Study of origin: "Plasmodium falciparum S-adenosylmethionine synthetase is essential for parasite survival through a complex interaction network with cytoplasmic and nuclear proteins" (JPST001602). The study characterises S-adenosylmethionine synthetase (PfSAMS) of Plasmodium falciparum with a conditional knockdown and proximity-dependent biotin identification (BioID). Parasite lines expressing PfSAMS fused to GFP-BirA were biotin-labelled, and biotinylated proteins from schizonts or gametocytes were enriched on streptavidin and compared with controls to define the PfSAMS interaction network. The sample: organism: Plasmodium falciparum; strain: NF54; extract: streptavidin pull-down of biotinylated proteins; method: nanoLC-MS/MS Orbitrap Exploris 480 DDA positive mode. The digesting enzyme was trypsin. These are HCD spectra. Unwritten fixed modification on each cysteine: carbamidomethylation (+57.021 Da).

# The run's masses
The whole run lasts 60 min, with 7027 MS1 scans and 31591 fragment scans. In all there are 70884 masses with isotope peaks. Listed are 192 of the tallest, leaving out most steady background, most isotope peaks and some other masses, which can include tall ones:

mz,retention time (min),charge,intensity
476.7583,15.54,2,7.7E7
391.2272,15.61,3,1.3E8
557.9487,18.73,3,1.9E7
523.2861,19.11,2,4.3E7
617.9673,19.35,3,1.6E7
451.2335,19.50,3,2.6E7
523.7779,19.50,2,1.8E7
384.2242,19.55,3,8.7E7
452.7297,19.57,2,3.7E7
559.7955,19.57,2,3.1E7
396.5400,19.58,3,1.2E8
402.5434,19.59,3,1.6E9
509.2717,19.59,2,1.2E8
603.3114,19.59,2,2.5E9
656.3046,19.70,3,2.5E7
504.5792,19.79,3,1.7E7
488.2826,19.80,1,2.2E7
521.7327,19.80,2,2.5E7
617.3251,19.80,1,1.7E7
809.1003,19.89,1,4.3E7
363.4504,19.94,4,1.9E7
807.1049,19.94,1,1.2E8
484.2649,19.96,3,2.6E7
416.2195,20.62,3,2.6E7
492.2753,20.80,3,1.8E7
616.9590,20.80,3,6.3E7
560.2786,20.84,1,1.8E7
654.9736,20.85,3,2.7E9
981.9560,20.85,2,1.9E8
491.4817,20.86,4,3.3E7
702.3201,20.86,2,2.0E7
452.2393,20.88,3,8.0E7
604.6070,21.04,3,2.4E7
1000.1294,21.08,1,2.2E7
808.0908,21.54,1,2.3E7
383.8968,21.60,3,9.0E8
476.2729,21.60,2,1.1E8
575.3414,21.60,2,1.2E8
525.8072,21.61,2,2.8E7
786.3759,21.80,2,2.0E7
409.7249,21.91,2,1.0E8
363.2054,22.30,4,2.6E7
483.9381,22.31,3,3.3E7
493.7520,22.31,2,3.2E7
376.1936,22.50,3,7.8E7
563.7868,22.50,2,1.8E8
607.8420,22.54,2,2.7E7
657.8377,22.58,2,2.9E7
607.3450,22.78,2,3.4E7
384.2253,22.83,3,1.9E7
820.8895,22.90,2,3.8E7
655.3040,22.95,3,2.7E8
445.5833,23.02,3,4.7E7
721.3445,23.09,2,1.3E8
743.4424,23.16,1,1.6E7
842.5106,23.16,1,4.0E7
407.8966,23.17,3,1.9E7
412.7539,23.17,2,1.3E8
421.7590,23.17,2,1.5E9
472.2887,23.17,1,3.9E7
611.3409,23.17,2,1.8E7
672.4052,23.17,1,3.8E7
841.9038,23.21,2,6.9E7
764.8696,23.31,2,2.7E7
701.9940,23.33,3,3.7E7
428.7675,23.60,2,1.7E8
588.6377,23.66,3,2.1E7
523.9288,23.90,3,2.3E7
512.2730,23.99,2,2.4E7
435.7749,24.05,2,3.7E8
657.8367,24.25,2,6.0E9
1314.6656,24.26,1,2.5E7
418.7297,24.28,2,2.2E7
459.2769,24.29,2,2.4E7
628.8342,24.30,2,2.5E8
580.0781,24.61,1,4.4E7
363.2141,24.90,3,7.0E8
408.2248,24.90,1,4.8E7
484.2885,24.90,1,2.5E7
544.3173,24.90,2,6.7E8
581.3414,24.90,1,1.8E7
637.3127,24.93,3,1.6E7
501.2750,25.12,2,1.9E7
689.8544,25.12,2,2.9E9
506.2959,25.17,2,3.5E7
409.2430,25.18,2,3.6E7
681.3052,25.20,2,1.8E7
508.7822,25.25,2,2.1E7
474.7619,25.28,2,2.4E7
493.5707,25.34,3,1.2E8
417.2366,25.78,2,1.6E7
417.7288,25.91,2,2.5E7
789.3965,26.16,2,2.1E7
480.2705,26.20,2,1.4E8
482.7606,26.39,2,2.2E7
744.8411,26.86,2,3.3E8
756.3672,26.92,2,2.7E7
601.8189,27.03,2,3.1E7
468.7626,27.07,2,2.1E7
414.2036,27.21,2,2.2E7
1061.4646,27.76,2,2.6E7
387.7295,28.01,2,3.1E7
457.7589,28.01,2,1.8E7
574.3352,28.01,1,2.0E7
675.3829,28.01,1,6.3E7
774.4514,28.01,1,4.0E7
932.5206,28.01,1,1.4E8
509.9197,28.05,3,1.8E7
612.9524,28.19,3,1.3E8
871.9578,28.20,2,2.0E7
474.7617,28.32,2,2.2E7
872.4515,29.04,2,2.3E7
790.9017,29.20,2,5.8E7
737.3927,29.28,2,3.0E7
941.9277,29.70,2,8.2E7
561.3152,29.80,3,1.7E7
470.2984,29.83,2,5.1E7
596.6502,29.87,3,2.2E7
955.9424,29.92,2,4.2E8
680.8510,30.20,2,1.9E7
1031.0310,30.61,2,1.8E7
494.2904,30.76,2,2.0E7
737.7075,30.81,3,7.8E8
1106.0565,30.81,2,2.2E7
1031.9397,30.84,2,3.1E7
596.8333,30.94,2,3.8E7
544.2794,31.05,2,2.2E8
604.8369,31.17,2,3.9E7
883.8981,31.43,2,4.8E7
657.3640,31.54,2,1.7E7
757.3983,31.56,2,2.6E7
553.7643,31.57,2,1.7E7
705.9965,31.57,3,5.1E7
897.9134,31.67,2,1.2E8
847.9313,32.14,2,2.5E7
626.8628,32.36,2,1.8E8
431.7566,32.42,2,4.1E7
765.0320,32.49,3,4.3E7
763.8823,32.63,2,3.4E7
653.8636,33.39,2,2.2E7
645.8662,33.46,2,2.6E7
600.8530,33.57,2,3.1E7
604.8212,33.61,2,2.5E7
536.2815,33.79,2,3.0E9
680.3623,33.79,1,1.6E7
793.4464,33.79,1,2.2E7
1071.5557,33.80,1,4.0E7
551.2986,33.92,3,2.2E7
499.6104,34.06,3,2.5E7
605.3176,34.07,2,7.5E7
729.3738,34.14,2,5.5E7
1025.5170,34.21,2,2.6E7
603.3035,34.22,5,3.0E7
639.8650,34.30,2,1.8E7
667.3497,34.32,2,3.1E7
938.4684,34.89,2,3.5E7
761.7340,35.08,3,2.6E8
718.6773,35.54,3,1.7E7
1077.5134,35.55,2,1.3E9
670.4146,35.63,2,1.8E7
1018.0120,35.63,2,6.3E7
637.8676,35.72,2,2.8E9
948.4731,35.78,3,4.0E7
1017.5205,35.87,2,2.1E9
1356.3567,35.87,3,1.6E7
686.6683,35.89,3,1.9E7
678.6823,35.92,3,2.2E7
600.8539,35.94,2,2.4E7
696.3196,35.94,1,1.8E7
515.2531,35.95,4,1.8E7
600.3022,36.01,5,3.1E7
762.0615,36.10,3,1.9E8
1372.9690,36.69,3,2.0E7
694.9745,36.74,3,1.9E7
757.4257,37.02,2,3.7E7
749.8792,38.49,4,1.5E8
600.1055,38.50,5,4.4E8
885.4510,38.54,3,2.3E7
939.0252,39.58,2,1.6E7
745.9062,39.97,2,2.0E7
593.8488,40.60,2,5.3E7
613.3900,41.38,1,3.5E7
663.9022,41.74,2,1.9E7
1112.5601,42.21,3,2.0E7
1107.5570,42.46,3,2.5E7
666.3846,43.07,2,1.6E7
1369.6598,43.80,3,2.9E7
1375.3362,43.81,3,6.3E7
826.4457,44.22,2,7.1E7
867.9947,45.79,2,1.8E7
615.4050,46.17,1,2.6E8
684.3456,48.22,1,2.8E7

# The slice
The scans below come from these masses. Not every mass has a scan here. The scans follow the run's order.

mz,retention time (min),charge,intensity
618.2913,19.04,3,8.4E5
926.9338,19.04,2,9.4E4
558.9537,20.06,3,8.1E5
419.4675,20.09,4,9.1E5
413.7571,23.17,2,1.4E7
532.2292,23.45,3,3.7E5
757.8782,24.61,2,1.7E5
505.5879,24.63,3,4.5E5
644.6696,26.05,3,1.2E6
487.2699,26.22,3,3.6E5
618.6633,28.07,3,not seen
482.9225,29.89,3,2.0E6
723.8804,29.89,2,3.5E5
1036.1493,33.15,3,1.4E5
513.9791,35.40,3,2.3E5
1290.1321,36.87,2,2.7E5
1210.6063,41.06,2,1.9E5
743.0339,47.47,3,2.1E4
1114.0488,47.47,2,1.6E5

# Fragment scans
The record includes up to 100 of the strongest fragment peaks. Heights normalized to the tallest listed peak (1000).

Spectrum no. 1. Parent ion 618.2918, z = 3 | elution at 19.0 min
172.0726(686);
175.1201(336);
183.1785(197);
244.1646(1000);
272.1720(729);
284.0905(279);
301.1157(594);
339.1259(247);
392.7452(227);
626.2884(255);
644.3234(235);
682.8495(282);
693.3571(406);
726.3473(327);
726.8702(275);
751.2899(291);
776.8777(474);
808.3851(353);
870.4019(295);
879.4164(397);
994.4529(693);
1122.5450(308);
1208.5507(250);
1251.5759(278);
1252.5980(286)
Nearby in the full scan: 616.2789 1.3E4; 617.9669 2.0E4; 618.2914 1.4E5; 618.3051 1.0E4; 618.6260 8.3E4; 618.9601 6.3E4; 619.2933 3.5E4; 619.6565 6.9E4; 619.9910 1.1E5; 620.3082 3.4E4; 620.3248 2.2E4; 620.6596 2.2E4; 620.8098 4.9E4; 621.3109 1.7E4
Proposed peptides:
1) NGETSIEKDADATNYPK (0.99)
Interpreted peaks: y2 (244.1646); y9 (994.4529); b2 (172.0726); b3 (301.1157); y14^2+ (776.8777); y6 (693.3571); y8 (879.4164); y7 (808.3851); y13^2+ (726.3473); y10 (1122.5450); y12^2+ (682.8495); b3-17 (284.0905); y11 (1251.5759); y11^2+ (626.2884)

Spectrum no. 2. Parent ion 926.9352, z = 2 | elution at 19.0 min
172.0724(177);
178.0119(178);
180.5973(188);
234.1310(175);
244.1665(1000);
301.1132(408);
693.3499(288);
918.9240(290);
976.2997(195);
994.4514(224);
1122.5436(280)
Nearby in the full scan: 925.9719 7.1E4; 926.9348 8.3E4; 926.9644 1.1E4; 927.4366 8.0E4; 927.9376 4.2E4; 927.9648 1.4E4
Same neutral mass as scan 1, at another charge and at about the same time. Shared peaks include scan 1's b2, b3, y2, y6, y9 and y10.
Proposed peptides:
1) NGETSIEKDADATNYPK (0.90)
Interpreted peaks: y2 (244.1665); b3 (301.1132); y6 (693.3499); y10 (1122.5436); y9 (994.4514); b2 (172.0724)

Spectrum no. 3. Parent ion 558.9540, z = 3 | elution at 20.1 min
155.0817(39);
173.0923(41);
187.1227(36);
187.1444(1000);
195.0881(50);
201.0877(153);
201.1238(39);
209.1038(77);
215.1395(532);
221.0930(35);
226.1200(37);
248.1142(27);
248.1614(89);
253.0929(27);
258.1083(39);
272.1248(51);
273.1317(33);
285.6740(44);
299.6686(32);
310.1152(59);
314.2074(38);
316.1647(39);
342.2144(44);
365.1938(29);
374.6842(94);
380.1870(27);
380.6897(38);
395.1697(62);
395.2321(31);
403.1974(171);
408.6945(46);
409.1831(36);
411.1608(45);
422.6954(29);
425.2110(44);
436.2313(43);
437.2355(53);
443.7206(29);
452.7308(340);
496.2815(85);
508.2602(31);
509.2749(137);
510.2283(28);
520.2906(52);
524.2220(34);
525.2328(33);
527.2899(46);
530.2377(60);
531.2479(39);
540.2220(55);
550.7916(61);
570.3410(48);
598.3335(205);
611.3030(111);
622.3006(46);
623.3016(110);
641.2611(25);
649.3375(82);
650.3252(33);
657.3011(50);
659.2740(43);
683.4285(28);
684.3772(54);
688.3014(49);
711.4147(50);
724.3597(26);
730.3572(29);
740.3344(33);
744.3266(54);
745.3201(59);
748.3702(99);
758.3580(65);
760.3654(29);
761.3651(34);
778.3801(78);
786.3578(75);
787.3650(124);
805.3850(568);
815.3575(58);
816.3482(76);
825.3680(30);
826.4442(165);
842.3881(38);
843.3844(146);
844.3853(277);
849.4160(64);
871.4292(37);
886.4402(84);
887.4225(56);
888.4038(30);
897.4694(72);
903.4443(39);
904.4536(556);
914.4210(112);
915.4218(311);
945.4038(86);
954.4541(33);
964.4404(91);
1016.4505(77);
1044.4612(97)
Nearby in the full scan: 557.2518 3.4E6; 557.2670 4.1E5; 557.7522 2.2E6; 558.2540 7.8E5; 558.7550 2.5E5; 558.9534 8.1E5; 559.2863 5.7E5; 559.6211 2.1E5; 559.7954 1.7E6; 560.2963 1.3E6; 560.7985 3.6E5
Proposed peptides:
1) AAIRDAIDAEEMNKK (0.90)
Interpreted peaks: b6 (598.3335); b8 (826.4442); b5-18 (509.2749); y11-18^2+ (623.3016); y8 (964.4404); y5 (649.3375); y6 (778.3801); b9 (897.4694); y7 (849.4160); y4 (520.2906); b7 (711.4147); b5 (527.2899); y7^2+ (425.2110); y5-18^2+ (316.1647); y6-18^2+ (380.6897); b6^2+ (299.6686); y6-18 (760.3654)

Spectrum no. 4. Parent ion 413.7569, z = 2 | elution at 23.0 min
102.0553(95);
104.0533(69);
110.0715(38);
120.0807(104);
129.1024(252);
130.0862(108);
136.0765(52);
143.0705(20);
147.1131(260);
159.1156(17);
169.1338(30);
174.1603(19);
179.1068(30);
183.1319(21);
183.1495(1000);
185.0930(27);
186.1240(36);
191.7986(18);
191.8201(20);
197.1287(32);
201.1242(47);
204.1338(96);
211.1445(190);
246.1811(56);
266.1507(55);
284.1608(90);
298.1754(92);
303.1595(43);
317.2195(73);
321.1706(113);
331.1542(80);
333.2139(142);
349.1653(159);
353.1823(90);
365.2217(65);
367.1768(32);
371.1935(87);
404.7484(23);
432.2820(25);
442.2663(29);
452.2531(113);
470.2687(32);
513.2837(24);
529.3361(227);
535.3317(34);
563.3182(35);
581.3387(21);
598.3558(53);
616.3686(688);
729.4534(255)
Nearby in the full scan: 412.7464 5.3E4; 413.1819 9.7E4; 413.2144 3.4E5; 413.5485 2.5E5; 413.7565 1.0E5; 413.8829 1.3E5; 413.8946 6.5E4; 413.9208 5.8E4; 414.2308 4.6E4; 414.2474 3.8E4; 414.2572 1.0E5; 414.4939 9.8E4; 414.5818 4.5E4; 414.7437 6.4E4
Proposed peptides:
1) PISPVSVK (0.99)
Interpreted peaks: a2 (183.1495); y6 (616.3686); y1 (147.1131); y7 (729.4534); y1-18 (129.1024); y5 (529.3361); b2 (211.1445); y3 (333.2139); y1-17 (130.0862); b3 (298.1754); internal SPV (284.1608); internal SPVS (371.1935); y2 (246.1811); internal SPV-18 (266.1507); y6-18 (598.3558); internal IS (201.1242); b6-18 (563.3182); internal PV (197.1287); internal PV-28 (169.1338); internal SP (185.0930); y4 (432.2820); parent-18^2+ (404.7484)

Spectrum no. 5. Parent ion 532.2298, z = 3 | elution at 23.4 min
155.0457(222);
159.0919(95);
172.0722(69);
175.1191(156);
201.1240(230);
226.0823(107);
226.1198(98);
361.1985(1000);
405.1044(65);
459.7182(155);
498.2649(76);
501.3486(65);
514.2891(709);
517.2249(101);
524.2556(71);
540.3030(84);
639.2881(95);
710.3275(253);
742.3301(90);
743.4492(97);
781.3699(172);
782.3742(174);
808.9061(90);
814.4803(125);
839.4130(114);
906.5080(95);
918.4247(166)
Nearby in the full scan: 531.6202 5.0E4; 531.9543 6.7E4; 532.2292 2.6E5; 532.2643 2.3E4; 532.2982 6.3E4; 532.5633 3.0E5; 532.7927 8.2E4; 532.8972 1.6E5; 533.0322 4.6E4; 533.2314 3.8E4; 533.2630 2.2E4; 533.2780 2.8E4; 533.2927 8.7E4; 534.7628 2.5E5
Proposed peptides:
1) GNENFDHAAYDWR (0.99)
Interpreted peaks: y2 (361.1985); y5 (710.3275); b2-17 (155.0457); y6 13C (782.3742); y6 (781.3699); y7 (918.4247); y1 (175.1191); y7^2+ (459.7182); y8^2+ (517.2249); imm. W (159.0919); y4 (639.2881); b2 (172.0722)

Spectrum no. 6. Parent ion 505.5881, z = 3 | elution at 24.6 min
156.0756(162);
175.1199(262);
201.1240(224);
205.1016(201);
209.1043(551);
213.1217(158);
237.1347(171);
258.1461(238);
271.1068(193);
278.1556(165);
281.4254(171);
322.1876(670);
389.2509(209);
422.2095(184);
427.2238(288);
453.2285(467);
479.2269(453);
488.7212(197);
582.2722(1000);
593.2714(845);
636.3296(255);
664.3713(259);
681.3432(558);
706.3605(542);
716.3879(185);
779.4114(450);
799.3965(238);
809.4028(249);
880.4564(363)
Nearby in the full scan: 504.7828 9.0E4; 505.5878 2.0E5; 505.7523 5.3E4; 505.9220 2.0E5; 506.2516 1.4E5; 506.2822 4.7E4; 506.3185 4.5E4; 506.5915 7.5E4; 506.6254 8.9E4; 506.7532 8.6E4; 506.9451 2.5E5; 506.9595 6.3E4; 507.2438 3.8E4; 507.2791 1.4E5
Proposed peptides:
1) AHIMEVQINGGSMK (0.99)
Interpreted peaks: b5 (582.2722); y6 (593.2714); b3 (322.1876); b6 (681.3432); b2 (209.1043); y7 (706.3605); b4 (453.2285); y5 (479.2269); b7 (809.4028); y4 (422.2095); y2 (278.1556)

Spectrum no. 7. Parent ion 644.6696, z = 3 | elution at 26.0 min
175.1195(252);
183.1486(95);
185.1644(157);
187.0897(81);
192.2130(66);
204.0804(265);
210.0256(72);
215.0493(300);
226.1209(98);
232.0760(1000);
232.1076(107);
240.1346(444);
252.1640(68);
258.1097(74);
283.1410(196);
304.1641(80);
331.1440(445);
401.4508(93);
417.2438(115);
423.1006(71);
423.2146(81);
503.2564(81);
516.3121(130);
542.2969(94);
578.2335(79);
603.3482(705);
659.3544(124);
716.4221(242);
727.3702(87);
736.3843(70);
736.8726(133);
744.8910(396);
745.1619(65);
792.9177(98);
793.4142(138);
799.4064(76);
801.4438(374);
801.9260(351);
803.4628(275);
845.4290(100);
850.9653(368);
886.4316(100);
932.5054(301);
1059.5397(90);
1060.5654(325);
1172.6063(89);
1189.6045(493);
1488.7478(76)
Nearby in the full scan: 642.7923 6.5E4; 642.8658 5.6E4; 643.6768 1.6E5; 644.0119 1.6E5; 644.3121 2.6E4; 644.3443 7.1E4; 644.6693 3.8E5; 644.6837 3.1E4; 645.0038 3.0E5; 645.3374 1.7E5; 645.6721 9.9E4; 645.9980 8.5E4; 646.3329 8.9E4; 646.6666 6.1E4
Proposed peptides:
1) ACVIGNKEQESISVLER (0.99)
Interpreted peaks: b2 (232.0760); y5 (603.3482); y10 (1189.6045); b3 (331.1440); y13^2+ (744.8910); y15^2+ (850.9653); y9 (1060.5654); y8 (932.5054); y7 (803.4628); a2 (204.0804); y1 (175.1195); y6 (716.4221); y14-17^2+ 13C (793.4142); y4 (516.3121); y11^2+ (659.3544); y3 (417.2438); y14-17^2+ (792.9177); y2 (304.1641); y13 (1488.7478); internal EQ (258.1097); y13-17^2+ (736.3843)

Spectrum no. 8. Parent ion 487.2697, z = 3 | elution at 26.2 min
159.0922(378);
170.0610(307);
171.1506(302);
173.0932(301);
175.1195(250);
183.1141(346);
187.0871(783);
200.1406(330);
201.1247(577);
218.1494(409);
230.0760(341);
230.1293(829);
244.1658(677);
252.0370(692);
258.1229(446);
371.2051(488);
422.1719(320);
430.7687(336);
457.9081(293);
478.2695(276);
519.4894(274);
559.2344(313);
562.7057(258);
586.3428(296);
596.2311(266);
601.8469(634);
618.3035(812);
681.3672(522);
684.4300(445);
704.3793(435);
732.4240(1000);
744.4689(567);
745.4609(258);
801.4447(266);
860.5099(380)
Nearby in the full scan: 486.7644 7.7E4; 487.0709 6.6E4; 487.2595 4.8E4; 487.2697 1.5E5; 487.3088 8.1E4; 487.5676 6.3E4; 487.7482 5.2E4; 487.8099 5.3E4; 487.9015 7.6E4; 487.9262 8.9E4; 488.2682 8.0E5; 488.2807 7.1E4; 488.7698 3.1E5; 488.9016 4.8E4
Proposed peptides:
1) AWNDLKSQLSVAK (0.90)
Interpreted peaks: y7 (732.4240); a2 (230.1293); y11^2+ (601.8469); y2-17 (201.1247); b2 (258.1229); y2 (218.1494); y8 (860.5099); imm. W (159.0922); y8^2+ (430.7687); y2-18 (200.1406)

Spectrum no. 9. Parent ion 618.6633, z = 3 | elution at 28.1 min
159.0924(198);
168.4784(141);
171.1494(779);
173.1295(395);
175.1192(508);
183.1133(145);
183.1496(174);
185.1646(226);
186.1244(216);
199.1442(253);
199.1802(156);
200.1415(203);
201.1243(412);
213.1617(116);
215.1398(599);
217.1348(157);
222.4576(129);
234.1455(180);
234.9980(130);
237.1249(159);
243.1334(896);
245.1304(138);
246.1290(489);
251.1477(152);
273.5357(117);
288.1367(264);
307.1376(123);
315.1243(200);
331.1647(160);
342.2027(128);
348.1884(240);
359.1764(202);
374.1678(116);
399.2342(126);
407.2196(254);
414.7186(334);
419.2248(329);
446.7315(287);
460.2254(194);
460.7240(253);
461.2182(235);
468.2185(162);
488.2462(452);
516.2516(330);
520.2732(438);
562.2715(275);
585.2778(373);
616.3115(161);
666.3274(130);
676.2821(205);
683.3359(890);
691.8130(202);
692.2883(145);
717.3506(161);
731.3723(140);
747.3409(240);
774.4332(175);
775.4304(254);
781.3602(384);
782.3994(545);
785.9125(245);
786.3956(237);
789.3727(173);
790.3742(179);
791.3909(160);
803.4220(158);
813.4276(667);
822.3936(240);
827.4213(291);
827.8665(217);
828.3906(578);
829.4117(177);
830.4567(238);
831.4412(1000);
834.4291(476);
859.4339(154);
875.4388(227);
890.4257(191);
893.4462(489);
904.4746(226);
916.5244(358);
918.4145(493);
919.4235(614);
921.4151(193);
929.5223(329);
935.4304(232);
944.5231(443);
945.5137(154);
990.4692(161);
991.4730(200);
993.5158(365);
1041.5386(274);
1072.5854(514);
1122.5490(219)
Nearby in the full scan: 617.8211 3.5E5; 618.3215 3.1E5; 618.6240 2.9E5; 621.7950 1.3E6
Proposed peptides:
1) LERPFTSIQVYTANSK (0.99)
Interpreted peaks: b7 (831.4412); b2 (243.1334); y6 (683.3359); b7-18 (813.4276); a2 (215.1398); y7 (782.3994); b9 (1072.5854); y8-17 (893.4462); b8 (944.5231); y5 (520.2732); a8 (916.5244); y4 (419.2248); y8-18^2+ (446.7315); b7-18^2+ (407.2196); y3 (348.1884); y2 (234.1455); y3-17 (331.1647); b3 (399.2342); internal TANS (374.1678)

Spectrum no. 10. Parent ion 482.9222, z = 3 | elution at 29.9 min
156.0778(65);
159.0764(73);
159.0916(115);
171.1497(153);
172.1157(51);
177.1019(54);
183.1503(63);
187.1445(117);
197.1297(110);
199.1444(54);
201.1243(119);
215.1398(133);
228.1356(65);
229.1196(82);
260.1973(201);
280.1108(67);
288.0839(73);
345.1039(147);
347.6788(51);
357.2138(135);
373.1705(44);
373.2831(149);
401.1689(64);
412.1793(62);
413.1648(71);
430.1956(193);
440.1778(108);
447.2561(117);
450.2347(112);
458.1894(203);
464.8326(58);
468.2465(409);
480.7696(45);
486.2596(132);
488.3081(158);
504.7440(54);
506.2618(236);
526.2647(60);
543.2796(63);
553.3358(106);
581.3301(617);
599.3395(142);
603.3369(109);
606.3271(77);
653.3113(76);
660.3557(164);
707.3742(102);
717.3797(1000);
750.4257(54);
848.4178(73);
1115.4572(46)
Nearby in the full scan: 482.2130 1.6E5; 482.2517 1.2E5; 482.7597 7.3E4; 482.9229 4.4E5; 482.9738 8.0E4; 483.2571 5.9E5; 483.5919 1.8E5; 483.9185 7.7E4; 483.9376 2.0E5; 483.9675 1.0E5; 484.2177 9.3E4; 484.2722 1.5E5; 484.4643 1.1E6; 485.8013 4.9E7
Proposed peptides:
1) EIKDLMGGDDLIK (0.99)
Interpreted peaks: y7 (717.3797); b5-18 (581.3301); b4-18 (468.2465); y2 (260.1973); y6 (660.3557); y4 (488.3081); y3 (373.2831); internal GGDD (345.1039); b5 (599.3395); internal IKD (357.2138); a2 (215.1398); b4 (486.2596); internal DL-28 (201.1243); y3^2+ (187.1445); y5 (603.3369); internal DL (229.1196); internal GDD (288.0839); y8 (848.4178); internal GDDL (401.1689)

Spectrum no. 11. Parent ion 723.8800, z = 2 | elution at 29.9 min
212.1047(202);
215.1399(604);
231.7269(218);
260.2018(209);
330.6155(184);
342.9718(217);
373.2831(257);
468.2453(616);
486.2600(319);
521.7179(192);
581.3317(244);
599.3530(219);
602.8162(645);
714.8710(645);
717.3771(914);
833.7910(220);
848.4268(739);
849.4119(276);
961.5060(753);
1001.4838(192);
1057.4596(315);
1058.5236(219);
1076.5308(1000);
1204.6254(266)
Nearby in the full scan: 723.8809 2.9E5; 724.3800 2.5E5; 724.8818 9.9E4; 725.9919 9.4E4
Same neutral mass as scan 10, at another charge and at about the same time. The peaks in common include scan 10's b4, y2, y3, y7 and y8.
Proposed peptides:
1) EIKDLMGGDDLIK (0.99)
Interpreted peaks: y10 (1076.5308); y7 (717.3771); y9 (961.5060); y8 (848.4268); y11^2+ (602.8162); parent-18^2+ (714.8710); b4-18 (468.2453); a2 (215.1399); b4 (486.2600); b10-17 (1057.4596); y11 (1204.6254); y3 (373.2831); b5-18 (581.3317); y10-18 (1058.5236); y2 (260.2018)

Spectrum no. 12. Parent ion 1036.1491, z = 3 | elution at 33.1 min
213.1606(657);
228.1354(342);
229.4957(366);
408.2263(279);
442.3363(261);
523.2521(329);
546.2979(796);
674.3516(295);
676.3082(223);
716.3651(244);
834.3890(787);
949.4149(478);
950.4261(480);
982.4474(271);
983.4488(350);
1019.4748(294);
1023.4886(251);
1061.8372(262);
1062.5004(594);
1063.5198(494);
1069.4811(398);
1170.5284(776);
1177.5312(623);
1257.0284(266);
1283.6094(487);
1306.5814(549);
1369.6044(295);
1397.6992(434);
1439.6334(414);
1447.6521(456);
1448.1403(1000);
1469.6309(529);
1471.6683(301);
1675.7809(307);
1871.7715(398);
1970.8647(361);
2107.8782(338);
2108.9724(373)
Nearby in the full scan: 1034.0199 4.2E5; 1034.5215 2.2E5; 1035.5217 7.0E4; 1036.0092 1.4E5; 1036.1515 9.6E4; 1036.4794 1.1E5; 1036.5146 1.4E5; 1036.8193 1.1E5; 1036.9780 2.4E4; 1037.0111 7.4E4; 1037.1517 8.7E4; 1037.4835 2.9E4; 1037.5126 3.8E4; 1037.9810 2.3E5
Proposed peptides:
1) VLSANNEASIHVECLYEDLDCQGSINR (0.90)
Interpreted peaks: y5 (546.2979); y7 (834.3890); b2 (213.1606); y10 (1177.5312); y9 (1062.5004); y11 (1306.5814); y12 (1469.6309); y8 13C (950.4261); y8 (949.4149); y25^2+ (1447.6521); y15 (1871.7715); y16 (1970.8647); internal IN (228.1354); y17 (2107.8782); y6 (674.3516)

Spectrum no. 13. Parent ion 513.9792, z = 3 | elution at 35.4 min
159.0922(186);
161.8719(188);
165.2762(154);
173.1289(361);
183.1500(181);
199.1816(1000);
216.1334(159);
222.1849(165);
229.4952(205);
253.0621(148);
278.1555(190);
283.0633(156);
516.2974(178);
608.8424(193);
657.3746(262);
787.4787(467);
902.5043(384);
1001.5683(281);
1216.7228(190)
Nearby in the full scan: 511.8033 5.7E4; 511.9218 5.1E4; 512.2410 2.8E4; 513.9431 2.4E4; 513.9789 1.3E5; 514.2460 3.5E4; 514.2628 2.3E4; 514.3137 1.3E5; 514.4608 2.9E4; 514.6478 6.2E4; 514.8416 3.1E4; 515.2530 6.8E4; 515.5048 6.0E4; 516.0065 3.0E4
Proposed peptides:
1) ILPSKVDPLVSLMK (0.90)
Interpreted peaks: a2 (199.1816); y7 (787.4787); y8 (902.5043); y9 (1001.5683); y12^2+ (657.3746); y11^2+ (608.8424); y2 (278.1555); internal SK (216.1334)

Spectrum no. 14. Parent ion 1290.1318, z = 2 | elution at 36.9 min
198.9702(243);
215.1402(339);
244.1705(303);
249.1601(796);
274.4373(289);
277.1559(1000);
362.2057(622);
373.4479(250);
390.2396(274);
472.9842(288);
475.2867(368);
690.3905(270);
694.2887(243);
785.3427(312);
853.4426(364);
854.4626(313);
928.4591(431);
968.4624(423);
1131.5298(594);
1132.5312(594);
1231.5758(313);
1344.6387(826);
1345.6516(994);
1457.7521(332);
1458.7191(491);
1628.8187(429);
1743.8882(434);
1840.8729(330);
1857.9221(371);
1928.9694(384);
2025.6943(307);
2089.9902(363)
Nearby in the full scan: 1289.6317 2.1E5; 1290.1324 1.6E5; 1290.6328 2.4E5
Proposed peptides:
1) YILTCANDGLIN[+0.9840]VYDYNTLNTK (0.55)
2) YILTCANDGLINVYDYNTLNTK as its M+1 isotope (0.30)
The 1 Da shift has two readings: isotope or deamidation.
Interpreted peaks, taking the likeliest candidate: b2 (277.1559); y11 (1345.6516); a2 (249.1601); y3 (362.2057); y9 13C (1132.5312); y9 (1131.5298); y12 (1458.7191); y14 (1628.8187); y8 (968.4624); y16 (1857.9221); y4 (475.2867); y7 (853.4426); internal LT (215.1402); y16-17 (1840.8729); b3 (390.2396); y6 (690.3905)

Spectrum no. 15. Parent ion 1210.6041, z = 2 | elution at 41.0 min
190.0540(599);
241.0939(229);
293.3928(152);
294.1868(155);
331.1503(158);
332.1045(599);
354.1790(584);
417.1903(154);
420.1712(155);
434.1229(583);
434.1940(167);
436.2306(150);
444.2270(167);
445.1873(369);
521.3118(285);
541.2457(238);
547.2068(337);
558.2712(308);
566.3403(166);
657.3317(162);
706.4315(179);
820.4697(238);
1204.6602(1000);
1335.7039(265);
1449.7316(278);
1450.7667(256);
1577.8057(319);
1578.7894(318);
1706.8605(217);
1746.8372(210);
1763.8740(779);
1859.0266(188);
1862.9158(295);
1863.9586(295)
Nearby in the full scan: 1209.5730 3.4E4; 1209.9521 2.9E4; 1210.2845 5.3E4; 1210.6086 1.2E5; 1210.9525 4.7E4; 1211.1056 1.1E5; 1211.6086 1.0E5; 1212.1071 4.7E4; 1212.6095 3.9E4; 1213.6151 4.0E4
Proposed peptides:
1) NGCILVGEGANMPSTVDAINLFK (0.99)
Interpreted peaks: y11 (1204.6602); y17 (1763.8740); b3 (332.1045); b4 (445.1873); y15 (1577.8057); b5 (558.2712); y18 (1862.9158); y4 (521.3118); y13 (1449.7316); y12 (1335.7039); b5-17 (541.2457); y7 (820.4697); y16 (1706.8605); y17-17 (1746.8372); internal GCIL (444.2270); b6 (657.3317); y2 (294.1868); a4 (417.1903)

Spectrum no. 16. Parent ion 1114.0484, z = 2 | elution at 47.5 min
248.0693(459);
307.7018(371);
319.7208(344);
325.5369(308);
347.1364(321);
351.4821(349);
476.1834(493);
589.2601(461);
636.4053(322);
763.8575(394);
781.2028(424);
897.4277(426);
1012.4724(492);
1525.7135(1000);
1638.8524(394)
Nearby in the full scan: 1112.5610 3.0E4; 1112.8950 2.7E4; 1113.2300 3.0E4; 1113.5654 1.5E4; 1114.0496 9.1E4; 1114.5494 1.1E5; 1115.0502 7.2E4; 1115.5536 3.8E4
Proposed peptides:
1) SCVELISELALDFSNLSDSK (0.90)
Interpreted peaks: y14 (1525.7135); b4 (476.1834); y9 (1012.4724); b5 (589.2601); b2 (248.0693); y8 (897.4277); y15 (1638.8524); b3 (347.1364)

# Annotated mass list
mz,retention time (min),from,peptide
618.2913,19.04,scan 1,NGETSIEKDADATNYPK
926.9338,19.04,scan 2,NGETSIEKDADATNYPK
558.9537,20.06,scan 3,AAIRDAIDAEEMNKK
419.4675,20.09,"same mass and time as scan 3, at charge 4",AAIRDAIDAEEMNKK
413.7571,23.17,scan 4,PISPVSVK
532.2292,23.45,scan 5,GNENFDHAAYDWR
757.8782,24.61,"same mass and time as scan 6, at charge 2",AHIMEVQINGGSMK
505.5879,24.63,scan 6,AHIMEVQINGGSMK
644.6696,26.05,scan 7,ACVIGNKEQESISVLER
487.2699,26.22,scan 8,AWNDLKSQLSVAK
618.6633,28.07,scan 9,LERPFTSIQVYTANSK
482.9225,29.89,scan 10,EIKDLMGGDDLIK
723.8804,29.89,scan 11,EIKDLMGGDDLIK
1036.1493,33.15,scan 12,VLSANNEASIHVECLYEDLDCQGSINR
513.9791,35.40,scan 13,ILPSKVDPLVSLMK
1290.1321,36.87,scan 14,YILTCANDGLIN[+0.9840]VYDYNTLNTK (uncertain)
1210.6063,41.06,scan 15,NGCILVGEGANMPSTVDAINLFK
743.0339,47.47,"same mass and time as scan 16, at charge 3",SCVELISELALDFSNLSDSK
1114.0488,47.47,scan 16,SCVELISELALDFSNLSDSK